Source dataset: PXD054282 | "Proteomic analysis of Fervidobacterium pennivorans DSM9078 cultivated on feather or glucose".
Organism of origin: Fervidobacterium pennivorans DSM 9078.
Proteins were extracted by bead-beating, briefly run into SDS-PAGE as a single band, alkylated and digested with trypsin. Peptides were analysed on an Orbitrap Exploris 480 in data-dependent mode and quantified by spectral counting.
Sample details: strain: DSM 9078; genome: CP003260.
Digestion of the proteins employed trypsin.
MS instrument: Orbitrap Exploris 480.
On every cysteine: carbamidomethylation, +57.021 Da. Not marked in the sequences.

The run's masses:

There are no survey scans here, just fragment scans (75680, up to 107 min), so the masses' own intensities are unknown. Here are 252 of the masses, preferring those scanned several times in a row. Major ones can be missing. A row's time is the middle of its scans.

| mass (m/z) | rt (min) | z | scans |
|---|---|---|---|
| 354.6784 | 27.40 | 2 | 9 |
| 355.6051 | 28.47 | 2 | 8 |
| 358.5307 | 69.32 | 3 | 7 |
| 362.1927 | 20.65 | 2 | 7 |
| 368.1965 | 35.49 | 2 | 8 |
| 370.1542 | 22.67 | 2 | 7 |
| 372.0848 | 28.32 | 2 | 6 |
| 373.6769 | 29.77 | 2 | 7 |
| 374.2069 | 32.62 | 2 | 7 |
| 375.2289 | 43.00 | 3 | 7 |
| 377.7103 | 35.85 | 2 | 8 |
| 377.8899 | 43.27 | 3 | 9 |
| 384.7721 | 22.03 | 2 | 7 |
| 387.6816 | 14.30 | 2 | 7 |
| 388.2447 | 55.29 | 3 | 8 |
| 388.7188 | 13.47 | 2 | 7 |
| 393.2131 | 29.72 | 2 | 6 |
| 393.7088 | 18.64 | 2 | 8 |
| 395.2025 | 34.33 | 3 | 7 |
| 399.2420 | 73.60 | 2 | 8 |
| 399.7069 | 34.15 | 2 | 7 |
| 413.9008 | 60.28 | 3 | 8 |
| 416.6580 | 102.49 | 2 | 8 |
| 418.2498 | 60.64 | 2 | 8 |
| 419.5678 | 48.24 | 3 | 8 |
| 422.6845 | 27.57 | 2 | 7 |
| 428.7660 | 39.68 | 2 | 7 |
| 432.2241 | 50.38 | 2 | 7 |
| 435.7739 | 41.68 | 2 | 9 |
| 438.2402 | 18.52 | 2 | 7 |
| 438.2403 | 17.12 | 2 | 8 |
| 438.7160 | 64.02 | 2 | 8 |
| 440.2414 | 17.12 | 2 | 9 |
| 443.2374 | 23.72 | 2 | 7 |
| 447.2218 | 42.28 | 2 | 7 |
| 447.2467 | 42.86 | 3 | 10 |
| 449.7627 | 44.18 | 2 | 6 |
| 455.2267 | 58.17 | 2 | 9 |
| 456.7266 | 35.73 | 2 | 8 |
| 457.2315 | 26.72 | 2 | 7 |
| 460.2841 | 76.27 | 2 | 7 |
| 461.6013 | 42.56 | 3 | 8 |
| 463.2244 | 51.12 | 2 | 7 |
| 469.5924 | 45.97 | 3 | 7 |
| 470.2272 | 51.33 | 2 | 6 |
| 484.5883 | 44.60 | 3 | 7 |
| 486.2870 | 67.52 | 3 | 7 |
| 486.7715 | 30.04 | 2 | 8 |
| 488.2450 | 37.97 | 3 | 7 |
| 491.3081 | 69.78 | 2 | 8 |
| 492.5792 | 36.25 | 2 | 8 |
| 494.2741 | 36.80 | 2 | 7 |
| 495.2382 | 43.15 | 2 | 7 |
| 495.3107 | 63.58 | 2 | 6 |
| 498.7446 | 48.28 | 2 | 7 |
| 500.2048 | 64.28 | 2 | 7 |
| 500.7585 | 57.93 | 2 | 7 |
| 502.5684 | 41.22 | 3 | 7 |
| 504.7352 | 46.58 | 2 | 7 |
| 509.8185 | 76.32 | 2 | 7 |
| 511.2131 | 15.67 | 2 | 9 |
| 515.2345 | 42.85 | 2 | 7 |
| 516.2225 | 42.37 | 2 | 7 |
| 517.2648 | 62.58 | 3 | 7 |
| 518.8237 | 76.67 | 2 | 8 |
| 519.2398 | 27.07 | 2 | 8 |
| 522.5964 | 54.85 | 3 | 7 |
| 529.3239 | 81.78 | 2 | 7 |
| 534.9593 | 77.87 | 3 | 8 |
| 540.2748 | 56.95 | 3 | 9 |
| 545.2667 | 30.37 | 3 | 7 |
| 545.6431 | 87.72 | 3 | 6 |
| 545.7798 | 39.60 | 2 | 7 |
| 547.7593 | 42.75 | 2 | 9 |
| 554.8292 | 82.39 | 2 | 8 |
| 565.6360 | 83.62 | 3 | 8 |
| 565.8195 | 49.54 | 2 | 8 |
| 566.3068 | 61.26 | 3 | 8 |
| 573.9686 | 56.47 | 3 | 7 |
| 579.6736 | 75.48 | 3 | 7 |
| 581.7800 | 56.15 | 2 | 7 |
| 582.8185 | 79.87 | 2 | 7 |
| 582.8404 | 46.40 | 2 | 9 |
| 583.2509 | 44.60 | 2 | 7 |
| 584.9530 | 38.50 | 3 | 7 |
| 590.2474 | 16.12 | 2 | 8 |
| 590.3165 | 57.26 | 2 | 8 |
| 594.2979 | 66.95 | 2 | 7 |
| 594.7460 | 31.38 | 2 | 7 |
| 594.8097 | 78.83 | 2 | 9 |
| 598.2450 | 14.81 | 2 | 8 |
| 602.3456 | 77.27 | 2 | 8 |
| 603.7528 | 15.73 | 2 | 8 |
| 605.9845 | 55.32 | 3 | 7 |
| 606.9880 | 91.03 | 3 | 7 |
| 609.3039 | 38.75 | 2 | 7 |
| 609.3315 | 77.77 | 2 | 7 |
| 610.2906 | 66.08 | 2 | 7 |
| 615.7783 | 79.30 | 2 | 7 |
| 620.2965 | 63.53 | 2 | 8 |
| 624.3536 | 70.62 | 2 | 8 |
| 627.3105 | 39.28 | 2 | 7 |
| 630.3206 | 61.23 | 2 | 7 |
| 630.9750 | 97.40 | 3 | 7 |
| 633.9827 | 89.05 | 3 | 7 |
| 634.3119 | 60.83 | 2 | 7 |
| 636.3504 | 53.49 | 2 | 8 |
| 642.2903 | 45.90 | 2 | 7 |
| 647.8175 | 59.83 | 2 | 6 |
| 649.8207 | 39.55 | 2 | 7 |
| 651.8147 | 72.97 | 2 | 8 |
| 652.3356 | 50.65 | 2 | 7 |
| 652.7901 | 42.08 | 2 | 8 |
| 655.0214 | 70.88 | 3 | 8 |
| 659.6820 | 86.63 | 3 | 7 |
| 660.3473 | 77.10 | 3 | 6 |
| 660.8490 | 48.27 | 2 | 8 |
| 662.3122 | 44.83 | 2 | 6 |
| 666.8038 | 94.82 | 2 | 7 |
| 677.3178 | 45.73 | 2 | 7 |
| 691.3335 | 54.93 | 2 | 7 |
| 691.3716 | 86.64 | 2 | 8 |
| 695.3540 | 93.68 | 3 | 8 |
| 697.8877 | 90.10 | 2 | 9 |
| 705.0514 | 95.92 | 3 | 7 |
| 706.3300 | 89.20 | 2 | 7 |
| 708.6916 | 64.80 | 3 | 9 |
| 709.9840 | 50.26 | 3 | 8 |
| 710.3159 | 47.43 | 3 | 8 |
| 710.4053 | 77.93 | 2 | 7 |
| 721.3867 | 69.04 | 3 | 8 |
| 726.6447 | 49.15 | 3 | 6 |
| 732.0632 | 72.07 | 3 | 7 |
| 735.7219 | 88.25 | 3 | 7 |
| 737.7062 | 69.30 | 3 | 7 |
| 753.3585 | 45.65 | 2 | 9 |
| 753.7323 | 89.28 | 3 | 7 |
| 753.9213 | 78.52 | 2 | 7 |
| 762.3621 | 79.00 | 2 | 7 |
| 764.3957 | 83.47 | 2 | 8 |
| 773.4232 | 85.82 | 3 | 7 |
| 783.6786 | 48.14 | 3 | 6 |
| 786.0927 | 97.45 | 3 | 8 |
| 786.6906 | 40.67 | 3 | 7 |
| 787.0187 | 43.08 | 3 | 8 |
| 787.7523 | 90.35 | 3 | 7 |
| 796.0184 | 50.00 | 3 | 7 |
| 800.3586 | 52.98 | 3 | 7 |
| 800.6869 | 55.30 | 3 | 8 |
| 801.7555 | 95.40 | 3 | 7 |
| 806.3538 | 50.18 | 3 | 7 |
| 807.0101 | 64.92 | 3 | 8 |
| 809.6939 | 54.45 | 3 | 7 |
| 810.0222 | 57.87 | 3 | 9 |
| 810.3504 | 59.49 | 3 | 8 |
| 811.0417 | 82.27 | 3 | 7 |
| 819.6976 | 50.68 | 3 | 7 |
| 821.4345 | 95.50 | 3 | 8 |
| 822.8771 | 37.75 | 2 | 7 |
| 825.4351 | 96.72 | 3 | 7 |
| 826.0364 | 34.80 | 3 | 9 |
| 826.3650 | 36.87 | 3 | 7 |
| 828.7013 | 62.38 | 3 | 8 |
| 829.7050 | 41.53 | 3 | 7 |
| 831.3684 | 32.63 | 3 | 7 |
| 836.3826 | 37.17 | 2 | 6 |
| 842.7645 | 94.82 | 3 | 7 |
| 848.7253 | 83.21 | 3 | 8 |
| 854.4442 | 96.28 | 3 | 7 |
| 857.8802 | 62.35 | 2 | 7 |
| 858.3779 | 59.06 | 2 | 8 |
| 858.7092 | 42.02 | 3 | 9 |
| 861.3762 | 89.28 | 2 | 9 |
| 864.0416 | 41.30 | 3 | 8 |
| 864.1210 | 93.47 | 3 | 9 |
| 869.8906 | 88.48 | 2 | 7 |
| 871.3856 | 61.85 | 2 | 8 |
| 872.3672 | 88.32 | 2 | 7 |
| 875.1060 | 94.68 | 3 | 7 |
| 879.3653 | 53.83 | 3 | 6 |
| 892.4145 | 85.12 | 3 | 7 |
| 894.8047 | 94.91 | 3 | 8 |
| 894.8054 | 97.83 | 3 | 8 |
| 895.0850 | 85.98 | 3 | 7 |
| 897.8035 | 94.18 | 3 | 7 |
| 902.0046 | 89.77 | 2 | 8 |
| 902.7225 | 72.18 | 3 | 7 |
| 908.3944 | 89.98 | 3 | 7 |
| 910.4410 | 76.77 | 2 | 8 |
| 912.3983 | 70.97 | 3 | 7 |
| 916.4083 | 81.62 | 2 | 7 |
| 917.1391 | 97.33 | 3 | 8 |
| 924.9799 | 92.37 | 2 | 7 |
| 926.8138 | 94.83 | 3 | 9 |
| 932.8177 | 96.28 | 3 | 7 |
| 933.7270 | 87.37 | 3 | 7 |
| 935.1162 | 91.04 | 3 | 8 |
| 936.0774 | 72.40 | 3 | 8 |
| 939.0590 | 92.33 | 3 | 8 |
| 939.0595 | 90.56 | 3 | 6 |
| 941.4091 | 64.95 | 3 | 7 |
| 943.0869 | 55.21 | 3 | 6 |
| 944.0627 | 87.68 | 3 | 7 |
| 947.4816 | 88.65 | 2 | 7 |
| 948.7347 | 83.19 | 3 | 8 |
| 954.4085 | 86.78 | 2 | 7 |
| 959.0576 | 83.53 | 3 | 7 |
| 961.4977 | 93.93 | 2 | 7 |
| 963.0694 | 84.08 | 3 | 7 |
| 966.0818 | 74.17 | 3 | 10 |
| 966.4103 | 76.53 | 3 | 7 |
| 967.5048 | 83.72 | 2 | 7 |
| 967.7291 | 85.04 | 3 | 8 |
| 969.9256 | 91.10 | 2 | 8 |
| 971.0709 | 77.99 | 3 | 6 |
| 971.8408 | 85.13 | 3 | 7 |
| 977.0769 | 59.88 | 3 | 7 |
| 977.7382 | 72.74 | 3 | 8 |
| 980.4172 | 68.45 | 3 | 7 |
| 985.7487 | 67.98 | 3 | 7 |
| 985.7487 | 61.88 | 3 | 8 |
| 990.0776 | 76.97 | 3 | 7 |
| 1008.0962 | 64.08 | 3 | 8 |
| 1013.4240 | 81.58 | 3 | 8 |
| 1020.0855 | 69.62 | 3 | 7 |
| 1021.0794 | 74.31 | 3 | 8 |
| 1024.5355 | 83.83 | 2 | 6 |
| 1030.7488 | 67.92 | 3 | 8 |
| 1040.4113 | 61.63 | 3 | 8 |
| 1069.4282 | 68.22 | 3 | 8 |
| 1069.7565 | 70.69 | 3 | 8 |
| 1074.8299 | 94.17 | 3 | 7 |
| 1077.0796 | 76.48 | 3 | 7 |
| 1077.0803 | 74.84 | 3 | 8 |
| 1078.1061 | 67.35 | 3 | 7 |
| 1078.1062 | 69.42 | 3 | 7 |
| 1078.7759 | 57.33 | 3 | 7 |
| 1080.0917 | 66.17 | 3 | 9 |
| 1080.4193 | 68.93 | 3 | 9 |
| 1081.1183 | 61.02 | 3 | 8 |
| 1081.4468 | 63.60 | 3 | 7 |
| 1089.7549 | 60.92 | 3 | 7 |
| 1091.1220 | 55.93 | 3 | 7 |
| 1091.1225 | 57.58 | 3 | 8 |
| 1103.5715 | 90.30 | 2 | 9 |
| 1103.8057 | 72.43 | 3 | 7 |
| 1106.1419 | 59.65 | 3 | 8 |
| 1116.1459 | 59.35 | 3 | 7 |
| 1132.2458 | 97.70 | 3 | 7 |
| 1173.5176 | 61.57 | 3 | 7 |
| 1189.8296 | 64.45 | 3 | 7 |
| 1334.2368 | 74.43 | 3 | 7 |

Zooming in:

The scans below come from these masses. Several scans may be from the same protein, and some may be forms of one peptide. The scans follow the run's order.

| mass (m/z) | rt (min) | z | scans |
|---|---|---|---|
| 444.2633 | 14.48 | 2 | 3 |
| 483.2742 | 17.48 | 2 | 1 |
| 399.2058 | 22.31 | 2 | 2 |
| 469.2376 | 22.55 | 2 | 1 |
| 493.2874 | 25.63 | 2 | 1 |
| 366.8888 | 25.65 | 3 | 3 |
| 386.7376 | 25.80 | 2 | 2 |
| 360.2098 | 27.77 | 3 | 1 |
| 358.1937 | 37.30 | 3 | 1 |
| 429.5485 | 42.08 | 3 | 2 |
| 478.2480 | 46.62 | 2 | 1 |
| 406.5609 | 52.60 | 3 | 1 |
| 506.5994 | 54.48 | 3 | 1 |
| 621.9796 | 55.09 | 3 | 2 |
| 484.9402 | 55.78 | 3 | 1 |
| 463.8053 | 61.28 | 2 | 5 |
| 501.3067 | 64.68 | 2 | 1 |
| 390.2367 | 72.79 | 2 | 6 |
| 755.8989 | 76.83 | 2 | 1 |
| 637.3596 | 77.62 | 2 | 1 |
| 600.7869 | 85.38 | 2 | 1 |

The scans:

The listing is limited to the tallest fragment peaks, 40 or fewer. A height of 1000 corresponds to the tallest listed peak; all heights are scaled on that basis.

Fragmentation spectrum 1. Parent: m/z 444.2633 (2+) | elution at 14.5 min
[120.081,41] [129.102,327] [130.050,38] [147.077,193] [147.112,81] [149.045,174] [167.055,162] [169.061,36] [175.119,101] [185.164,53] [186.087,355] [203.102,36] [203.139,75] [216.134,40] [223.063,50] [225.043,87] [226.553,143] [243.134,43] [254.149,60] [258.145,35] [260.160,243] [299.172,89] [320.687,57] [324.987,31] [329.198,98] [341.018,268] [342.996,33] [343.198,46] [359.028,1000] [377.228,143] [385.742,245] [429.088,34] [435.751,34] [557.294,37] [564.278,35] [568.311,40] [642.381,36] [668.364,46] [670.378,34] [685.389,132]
Assignments: -
Top candidate: no reliable match

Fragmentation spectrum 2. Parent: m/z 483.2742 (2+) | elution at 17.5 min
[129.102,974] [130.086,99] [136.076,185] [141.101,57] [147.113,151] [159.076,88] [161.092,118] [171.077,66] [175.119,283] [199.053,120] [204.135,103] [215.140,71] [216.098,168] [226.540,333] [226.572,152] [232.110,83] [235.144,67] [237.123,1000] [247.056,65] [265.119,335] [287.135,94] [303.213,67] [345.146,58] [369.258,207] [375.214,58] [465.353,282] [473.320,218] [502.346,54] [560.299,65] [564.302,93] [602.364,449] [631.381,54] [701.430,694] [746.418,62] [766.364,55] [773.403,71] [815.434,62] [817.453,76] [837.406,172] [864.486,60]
Assignments:
136.08,imm(Y)
175.12,y1
237.12,a2
265.12,b2
303.21,y2
473.32,y4
602.36,y5
701.43,y6
864.49,y7
Top candidate: TYVEAVKR (firm, 99%)
From: NYN domain-containing protein (Ferpe_1981, H9UET6)

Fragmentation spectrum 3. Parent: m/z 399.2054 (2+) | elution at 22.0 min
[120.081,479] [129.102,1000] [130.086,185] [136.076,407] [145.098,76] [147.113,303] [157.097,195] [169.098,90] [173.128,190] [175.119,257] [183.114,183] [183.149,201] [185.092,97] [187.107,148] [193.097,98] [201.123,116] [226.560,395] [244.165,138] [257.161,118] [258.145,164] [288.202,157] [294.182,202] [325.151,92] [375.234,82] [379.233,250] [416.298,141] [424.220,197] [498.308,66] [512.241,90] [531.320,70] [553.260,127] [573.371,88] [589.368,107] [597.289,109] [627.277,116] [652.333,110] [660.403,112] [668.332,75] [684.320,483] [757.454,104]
Assignments:
120.08,imm(F)
129.10,y1-H2O
130.09,y1-NH3
147.11,y1
173.13,a2
183.11,b2-H2O
201.12,b2
294.18,y2
597.29,y5
684.32,y6
Top candidate: ISSSEFK (firm, 98%)
From: NYN domain-containing protein (Ferpe_1981, H9UET6)

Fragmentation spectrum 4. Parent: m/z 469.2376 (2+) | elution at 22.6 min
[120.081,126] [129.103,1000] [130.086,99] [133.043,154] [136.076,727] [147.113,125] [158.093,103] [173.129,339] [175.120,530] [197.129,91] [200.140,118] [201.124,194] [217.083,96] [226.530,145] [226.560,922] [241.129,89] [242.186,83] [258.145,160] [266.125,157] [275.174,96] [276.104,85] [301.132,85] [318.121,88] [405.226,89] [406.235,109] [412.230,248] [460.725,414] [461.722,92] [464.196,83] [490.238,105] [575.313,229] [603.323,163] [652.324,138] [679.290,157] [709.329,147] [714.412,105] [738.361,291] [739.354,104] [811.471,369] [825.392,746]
Assignments:
120.08,imm(F)
133.04,imm(C(cam))
158.09,y1-NH3
175.12,y1
318.12,y2-NH3
405.23,a3
460.73,precursor-NH3^2+
490.24,b4
603.32,b5
652.32,y5
Top candidate: REFGICR (good, 95%)
From: Small ribosomal subunit protein uS14 (rpsZ, H9UD84)

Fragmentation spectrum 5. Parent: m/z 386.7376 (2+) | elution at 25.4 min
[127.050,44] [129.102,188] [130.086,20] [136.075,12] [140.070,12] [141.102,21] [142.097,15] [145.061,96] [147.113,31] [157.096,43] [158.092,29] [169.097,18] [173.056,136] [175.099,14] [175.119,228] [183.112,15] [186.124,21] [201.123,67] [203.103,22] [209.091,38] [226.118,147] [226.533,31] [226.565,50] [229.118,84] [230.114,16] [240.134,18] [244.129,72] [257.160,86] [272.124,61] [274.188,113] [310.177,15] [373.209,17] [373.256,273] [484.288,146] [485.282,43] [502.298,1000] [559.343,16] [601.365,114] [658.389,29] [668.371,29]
Assignments:
145.06,a2
158.09,y1-NH3
173.06,b2
175.12,y1
244.13,a3
257.16,y2-NH3
272.12,b3
274.19,y2
373.26,y3
Top candidate: GDVKVVR (tentative, 50%); else something unlisted (tentative, 50%)
From: Sucrose transporter (JM64_02825, A0A172T208), if the peptide is right

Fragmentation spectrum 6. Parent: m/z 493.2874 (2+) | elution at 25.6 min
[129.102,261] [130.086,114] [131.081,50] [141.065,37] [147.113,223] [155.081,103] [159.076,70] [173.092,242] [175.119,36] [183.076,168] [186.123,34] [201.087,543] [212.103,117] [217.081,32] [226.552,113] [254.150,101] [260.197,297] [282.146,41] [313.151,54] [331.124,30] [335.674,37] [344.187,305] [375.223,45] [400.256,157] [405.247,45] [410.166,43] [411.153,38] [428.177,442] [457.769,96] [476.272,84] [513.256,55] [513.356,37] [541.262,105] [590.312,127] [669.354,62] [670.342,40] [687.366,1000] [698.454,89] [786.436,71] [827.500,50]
Assignments:
129.10,y1-H2O
130.09,y1-NH3
131.08,a2
141.07,b2-H2O
147.11,y1
159.08,b2
400.26,y4
405.25,y8-H2O^2+
457.77,y9^2+
698.45,y7
827.50,y8
Top candidate: ASEGKLPGVK (firm, 99%)
From: Small ribosomal subunit protein uS14 (rpsZ, H9UD84)

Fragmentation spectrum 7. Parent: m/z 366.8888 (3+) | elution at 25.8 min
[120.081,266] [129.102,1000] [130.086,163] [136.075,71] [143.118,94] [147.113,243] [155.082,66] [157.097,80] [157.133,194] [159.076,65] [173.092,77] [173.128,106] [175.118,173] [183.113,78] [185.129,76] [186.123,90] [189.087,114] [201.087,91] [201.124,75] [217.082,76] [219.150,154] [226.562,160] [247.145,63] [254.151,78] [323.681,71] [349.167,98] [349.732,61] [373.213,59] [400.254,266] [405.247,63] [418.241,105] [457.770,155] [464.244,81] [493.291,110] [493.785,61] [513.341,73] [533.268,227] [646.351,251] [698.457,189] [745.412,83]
Against scan 6, the neutral mass is about 113.08 Da heavier. Recurring here: scan 6's y1, y4, y7 and y9^2+.
Assignments:
129.10,y1-H2O
130.09,y1-NH3
147.11,y1
157.13,a2
185.13,b2
254.15,b3-H2O
349.73,y7^2+
400.25,y4
405.25,y8-H2O^2+
418.24,b9-H2O^2+
457.77,y9^2+
493.29,y10^2+
513.34,y5
698.46,y7
Top candidate: LASEGKLPGVK (firm, 99%)
From: Small ribosomal subunit protein uS14 (rpsZ, H9UD84)

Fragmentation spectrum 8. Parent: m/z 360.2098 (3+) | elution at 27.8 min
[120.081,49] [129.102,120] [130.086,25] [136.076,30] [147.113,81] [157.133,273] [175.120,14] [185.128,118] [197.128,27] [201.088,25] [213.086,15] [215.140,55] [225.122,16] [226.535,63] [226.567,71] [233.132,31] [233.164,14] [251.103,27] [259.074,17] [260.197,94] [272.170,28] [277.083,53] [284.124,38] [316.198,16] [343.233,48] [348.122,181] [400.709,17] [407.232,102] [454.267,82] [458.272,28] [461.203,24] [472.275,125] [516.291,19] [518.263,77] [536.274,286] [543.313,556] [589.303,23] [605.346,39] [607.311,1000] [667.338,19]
Assignments: -
Top candidate: unknown

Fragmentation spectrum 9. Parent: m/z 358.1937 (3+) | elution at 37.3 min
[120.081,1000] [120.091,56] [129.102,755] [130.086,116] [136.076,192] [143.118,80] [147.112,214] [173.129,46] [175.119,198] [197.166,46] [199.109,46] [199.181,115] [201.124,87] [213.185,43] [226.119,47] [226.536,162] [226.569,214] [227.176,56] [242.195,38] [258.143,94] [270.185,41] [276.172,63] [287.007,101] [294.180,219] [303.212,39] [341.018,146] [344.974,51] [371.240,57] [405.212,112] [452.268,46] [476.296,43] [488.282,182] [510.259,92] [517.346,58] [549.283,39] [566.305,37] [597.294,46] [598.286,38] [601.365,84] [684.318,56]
Compared with scan 3, the neutral mass is about 275.16 Da heavier. Shared peaks include scan 3's y1, y2, y5 and y6. Moved by the same mass: scan 3's b2 to 476.30 (b4 here).
Assignments:
120.08,imm(F)
129.10,y1-H2O
130.09,y1-NH3
147.11,y1
276.17,b2
294.18,y2
371.24,b3-H2O
405.21,y3-H2O
476.30,b4
510.26,y4
597.29,y5
684.32,y6
Top candidate: FKISSSEFK (firm, 99%)
From: NYN domain-containing protein (Ferpe_1981, H9UET6)

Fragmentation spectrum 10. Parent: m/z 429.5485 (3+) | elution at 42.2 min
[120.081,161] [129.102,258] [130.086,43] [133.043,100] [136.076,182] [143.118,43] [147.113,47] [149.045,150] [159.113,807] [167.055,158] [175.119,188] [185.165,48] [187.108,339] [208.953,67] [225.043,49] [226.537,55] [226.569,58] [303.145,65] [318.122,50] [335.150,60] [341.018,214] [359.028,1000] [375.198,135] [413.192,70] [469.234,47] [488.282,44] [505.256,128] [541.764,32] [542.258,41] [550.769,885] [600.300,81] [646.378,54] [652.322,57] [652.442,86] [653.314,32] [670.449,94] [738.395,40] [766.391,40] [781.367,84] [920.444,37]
Assignments:
120.08,imm(F)
133.04,imm(C(cam))
136.08,imm(Y)
159.11,a2
175.12,y1
187.11,b2
318.12,y2-NH3
335.15,y2
469.23,y7^2+
505.26,y4
541.76,y8-H2O^2+
542.26,y8-NH3^2+
550.77,y8^2+
600.30,y9^2+
652.32,y5
781.37,y6
920.44,y7-NH3
Top candidate: SVYREFGICR (firm, 99%)
From: Small ribosomal subunit protein uS14 (rpsZ, H9UD84)

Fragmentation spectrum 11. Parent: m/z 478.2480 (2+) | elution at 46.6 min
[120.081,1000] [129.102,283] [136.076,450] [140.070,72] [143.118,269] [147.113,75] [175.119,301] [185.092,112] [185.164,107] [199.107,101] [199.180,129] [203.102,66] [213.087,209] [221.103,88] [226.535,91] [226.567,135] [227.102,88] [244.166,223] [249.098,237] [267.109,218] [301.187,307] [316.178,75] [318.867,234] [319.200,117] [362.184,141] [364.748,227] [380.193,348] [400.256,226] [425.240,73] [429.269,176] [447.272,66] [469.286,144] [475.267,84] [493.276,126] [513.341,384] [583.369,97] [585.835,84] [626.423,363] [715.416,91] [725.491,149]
Assignments:
120.08,imm(F)
129.10,y1-H2O
136.08,imm(Y)
143.12,a2
147.11,y1
Top candidate: GIFEAYQK (tentative, 60%); else something unlisted (tentative, 40%)
From: Electron transfer flavoprotein, beta subunit (Ferpe_0709, H9UBD9), if the peptide is right
Further peaks fit a co-eluting peptide: ETVIIVGPK, 2+, precursor 478.29. Ions: y2 244.17, y3 301.19, y4 400.26, y5 513.34, y6 626.42, y7 725.49

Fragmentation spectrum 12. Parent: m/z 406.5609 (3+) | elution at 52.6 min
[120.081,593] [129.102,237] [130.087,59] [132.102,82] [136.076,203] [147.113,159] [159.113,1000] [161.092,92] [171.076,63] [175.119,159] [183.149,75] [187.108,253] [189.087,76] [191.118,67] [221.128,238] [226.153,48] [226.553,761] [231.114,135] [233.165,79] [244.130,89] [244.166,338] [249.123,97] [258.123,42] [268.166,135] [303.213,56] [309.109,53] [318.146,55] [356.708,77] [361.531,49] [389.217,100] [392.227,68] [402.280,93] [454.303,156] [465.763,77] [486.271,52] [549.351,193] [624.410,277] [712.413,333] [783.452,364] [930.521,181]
Assignments:
120.08,imm(F)
136.08,imm(Y)
159.11,a2
161.09,int(ST-CO)
171.08,int(ST-H2O)
175.12,y1
187.11,b2
189.09,int(ST)
221.13,int(TF-CO)
231.11,int(TF-H2O)
249.12,int(TF)
303.21,y2
356.71,y5^2+
392.23,y6^2+
402.28,y3
465.76,y7^2+
549.35,y4
712.41,y5
783.45,y6
930.52,y7
Top candidate: VSTFAYFVKR (firm, 99%)
From: NYN domain-containing protein (Ferpe_1981, H9UET6)

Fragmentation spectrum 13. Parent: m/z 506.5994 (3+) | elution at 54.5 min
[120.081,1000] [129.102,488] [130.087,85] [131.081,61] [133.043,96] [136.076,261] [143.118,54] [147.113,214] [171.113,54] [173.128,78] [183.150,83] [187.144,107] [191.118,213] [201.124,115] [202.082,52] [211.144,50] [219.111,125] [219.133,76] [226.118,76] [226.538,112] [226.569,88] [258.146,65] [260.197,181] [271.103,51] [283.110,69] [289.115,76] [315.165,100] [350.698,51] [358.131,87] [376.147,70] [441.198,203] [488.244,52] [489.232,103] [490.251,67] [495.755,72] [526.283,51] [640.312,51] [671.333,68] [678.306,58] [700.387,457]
Assignments:
120.08,imm(F)
129.10,y1-H2O
130.09,y1-NH3
147.11,y1
183.15,int(IP-CO)
191.12,a2
211.14,int(IP)
219.11,b2
260.20,y2
350.70,y6^2+
441.20,int(PIDD)
490.25,y4
700.39,y6
Top candidate: FAEDNKIPIDDLK (good, 90%)
From: NYN domain-containing protein (Ferpe_1981, H9UET6)

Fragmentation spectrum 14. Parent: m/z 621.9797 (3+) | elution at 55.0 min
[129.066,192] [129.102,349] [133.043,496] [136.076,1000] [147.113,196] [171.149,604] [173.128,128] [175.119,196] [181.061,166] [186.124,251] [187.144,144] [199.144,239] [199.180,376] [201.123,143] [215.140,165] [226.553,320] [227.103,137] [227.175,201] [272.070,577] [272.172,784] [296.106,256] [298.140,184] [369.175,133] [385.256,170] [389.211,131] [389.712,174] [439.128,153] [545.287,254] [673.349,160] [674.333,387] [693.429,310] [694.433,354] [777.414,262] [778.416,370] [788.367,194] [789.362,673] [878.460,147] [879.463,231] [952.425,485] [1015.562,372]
Assignments: -
Top candidate: unknown

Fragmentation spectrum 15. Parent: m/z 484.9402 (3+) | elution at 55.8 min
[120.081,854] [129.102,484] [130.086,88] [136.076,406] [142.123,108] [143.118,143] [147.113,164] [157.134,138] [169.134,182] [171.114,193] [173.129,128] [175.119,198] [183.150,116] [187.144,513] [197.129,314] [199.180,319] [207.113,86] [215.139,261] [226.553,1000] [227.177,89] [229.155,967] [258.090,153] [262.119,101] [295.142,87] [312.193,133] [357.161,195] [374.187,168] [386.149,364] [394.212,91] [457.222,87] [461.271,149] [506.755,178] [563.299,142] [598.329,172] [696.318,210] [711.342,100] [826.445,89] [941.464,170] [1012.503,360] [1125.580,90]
Assignments:
129.10,y1-H2O
130.09,y1-NH3
147.11,y1
187.14,a2
197.13,b2-H2O
215.14,b2
461.27,y5
506.76,y10^2+
563.30,y11^2+
598.33,y6
826.45,y8
941.46,y9
1012.50,y10
1125.58,y11
Top candidate: LTIIADEVHGIGSK (firm, 99%)
From: DNA phosphorothioation system restriction enzyme (Ferpe_0564, H9UB05)

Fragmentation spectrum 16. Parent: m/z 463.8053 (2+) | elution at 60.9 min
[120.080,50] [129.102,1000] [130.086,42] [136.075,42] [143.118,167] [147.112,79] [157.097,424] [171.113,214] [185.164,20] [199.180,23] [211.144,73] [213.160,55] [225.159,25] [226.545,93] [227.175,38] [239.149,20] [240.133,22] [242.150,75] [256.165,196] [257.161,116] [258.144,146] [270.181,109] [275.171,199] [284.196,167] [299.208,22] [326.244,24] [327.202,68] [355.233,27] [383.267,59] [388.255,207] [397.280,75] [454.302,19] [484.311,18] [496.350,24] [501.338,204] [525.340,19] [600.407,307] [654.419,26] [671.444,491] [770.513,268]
Assignments:
257.16,y2-H2O
258.14,y2-NH3
275.17,y2
299.21,a3
326.24,int(VLI)
327.20,b3
388.26,y3
484.31,y4-NH3
501.34,y4
600.41,y5
Top candidate: NIVVLIKQ (firm, 98%)
From: Electron transfer flavoprotein, beta subunit (Ferpe_0709, H9UBD9)

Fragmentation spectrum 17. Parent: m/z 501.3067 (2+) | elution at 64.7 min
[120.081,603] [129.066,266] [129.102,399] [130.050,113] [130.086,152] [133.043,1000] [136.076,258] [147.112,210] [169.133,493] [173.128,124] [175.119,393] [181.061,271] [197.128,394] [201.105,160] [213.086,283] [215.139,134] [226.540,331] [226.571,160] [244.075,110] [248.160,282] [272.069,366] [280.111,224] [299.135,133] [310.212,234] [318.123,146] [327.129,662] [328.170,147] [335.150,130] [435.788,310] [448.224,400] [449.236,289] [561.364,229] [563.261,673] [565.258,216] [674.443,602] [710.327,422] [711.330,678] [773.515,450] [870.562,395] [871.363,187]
Assignments:
129.10,y1-H2O
130.09,y1-NH3
147.11,y1
201.11,a2
248.16,y2
310.21,int(PVL)
328.17,b3
435.79,y8^2+
561.36,y5
674.44,y6
773.52,y7
870.56,y8
Top candidate: MPVLLTVTK (firm, 99%)
From: Electron transfer flavoprotein, beta subunit (Ferpe_0709, H9UBD9)

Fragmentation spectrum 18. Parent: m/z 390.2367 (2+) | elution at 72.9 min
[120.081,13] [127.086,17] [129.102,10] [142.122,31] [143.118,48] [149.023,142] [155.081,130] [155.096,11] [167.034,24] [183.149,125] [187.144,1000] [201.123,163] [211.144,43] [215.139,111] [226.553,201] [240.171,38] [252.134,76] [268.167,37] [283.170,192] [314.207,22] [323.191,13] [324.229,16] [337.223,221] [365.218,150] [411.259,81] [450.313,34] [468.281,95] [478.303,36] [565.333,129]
Assignments:
120.08,imm(F)
129.10,y1-H2O
187.14,a2
201.12,int(LS)
215.14,b2
283.17,y5^2+
478.30,y4
565.33,y5
Top candidate: TLSAFLK (tentative, 60%); else something unlisted (tentative, 40%)
From: Electron transfer flavoprotein, beta subunit (Ferpe_0709, H9UBD9), if the peptide is right

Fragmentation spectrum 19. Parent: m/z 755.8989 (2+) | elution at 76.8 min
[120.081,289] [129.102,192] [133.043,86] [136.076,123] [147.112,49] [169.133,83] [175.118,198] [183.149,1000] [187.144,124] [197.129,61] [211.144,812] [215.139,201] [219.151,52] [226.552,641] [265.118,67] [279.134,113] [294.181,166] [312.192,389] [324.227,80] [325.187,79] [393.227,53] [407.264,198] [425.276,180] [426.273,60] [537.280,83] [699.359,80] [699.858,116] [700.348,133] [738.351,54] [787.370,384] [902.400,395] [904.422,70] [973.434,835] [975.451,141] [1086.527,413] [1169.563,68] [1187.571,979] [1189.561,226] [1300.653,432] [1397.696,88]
Assignments:
120.08,imm(F)
136.08,imm(Y)
175.12,y1
183.15,a2
187.14,int(IT-CO)
197.13,int(IT-H2O)
211.14,b2
215.14,int(IT)
294.18,int(PIT-H2O)
312.19,int(PIT)
324.23,b3
393.23,y3
407.26,b4-H2O
425.28,b4
537.28,y5
699.36,y13^2+
699.86,y13^2+ M+1
700.35,y6
787.37,y7
902.40,y8
973.43,y9
1086.53,y10
1169.56,y11-H2O
1187.57,y11
1300.65,y12
1397.70,y13
Top candidate: IPITIADSYGSAFR (firm, 99%)
From: 2-polyprenylphenol hydroxylase-like oxidoreductase (Ferpe_0434, H9UAN1)

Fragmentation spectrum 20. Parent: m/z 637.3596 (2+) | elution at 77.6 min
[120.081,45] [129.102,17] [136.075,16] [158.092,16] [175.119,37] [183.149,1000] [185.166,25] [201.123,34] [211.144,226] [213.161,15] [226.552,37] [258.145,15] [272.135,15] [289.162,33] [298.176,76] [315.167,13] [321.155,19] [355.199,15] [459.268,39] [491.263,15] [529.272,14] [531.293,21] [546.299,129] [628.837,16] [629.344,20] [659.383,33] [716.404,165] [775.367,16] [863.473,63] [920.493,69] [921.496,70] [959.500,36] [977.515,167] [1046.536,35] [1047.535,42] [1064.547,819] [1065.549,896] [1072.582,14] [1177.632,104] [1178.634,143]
Assignments:
158.09,y1-NH3
175.12,y1
272.14,y2-NH3
289.16,y2
531.29,y4
628.84,precursor-NH3^2+
629.34,precursor-NH3^2+ M+1
Top candidate: LTKAEISELNR (good, 90%)

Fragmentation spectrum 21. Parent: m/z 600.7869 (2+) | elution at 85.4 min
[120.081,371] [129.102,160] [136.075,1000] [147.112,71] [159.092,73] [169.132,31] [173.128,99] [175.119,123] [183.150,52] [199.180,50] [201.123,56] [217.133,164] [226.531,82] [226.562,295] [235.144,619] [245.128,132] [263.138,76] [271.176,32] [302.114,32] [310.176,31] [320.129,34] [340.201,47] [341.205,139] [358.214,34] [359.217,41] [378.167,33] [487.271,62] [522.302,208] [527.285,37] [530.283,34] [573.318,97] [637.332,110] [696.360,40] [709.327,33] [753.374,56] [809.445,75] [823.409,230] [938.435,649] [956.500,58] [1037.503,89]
Assignments:
120.08,imm(F)
136.08,imm(Y)
159.09,imm(W)
175.12,y1
235.14,a2
245.13,b2-H2O
263.14,b2
271.18,y2-NH3
302.11,int(DW)
378.17,b3
522.30,y4
637.33,y5
823.41,y6
938.44,y7
1037.50,y8
Top candidate: YVDWDSFIR (firm, 99%)
From: 2-polyprenylphenol hydroxylase-like oxidoreductase (Ferpe_0434, H9UAN1)

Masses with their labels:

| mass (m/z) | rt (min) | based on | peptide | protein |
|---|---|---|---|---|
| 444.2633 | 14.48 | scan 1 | unknown | - |
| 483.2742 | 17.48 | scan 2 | TYVEAVKR | NYN domain-containing protein (H9UET6) |
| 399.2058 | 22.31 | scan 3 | ISSSEFK | NYN domain-containing protein (H9UET6) |
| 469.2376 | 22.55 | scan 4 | REFGICR | rpsZ |
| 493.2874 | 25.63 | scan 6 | ASEGKLPGVK | rpsZ |
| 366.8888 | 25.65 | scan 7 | LASEGKLPGVK | rpsZ |
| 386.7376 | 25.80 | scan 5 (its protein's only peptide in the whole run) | GDVKVVR (only a guess) | Sucrose transporter (A0A172T208), if the peptide is right (rests on one peptide) |
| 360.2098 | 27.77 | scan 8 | unknown | - |
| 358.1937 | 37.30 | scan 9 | FKISSSEFK | NYN domain-containing protein (H9UET6) |
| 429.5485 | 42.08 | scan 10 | SVYREFGICR | rpsZ |
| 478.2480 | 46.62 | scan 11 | GIFEAYQK (uncertain) | Electron transfer flavoprotein, beta subunit (H9UBD9), if the peptide is right |
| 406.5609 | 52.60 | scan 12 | VSTFAYFVKR | NYN domain-containing protein (H9UET6) |
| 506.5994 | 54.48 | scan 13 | FAEDNKIPIDDLK | NYN domain-containing protein (H9UET6) |
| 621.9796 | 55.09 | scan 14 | unknown | - |
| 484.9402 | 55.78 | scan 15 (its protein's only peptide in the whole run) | LTIIADEVHGIGSK | DNA phosphorothioation system restriction enzyme (H9UB05) (rests on one peptide) |
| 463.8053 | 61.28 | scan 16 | NIVVLIKQ | Electron transfer flavoprotein, beta subunit (H9UBD9) |
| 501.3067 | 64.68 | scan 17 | MPVLLTVTK | Electron transfer flavoprotein, beta subunit (H9UBD9) |
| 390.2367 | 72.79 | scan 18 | TLSAFLK (uncertain) | Electron transfer flavoprotein, beta subunit (H9UBD9), if the peptide is right |
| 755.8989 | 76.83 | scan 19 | IPITIADSYGSAFR | 2-polyprenylphenol hydroxylase-like oxidoreductase (H9UAN1) |
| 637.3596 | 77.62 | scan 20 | LTKAEISELNR | - |
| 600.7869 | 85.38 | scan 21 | YVDWDSFIR | 2-polyprenylphenol hydroxylase-like oxidoreductase (H9UAN1) |

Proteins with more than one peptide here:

- Scans 2, 3, 9, 12 and 13: 5 peptides of NYN domain-containing protein (Ferpe_1981, H9UET6). These scans cover residues 243-255, 324-340 and 370-379 of its 431 residues.
- Scans 4, 6, 7 and 10: 4 peptides of Small ribosomal subunit protein uS14 (rpsZ, H9UD84). These scans cover residues 32-41 and 47-57 of its 61 residues.
- Scans 16 and 17: 2 peptides of Electron transfer flavoprotein, beta subunit (Ferpe_0709, H9UBD9). These scans cover residues 2-9 and 170-178 of its 258 residues. Scans 11 and 18 may belong here too.
- Scans 19 and 21: 2 peptides of 2-polyprenylphenol hydroxylase-like oxidoreductase (Ferpe_0434, H9UAN1). These scans cover residues 50-63 and 256-264 of its 290 residues.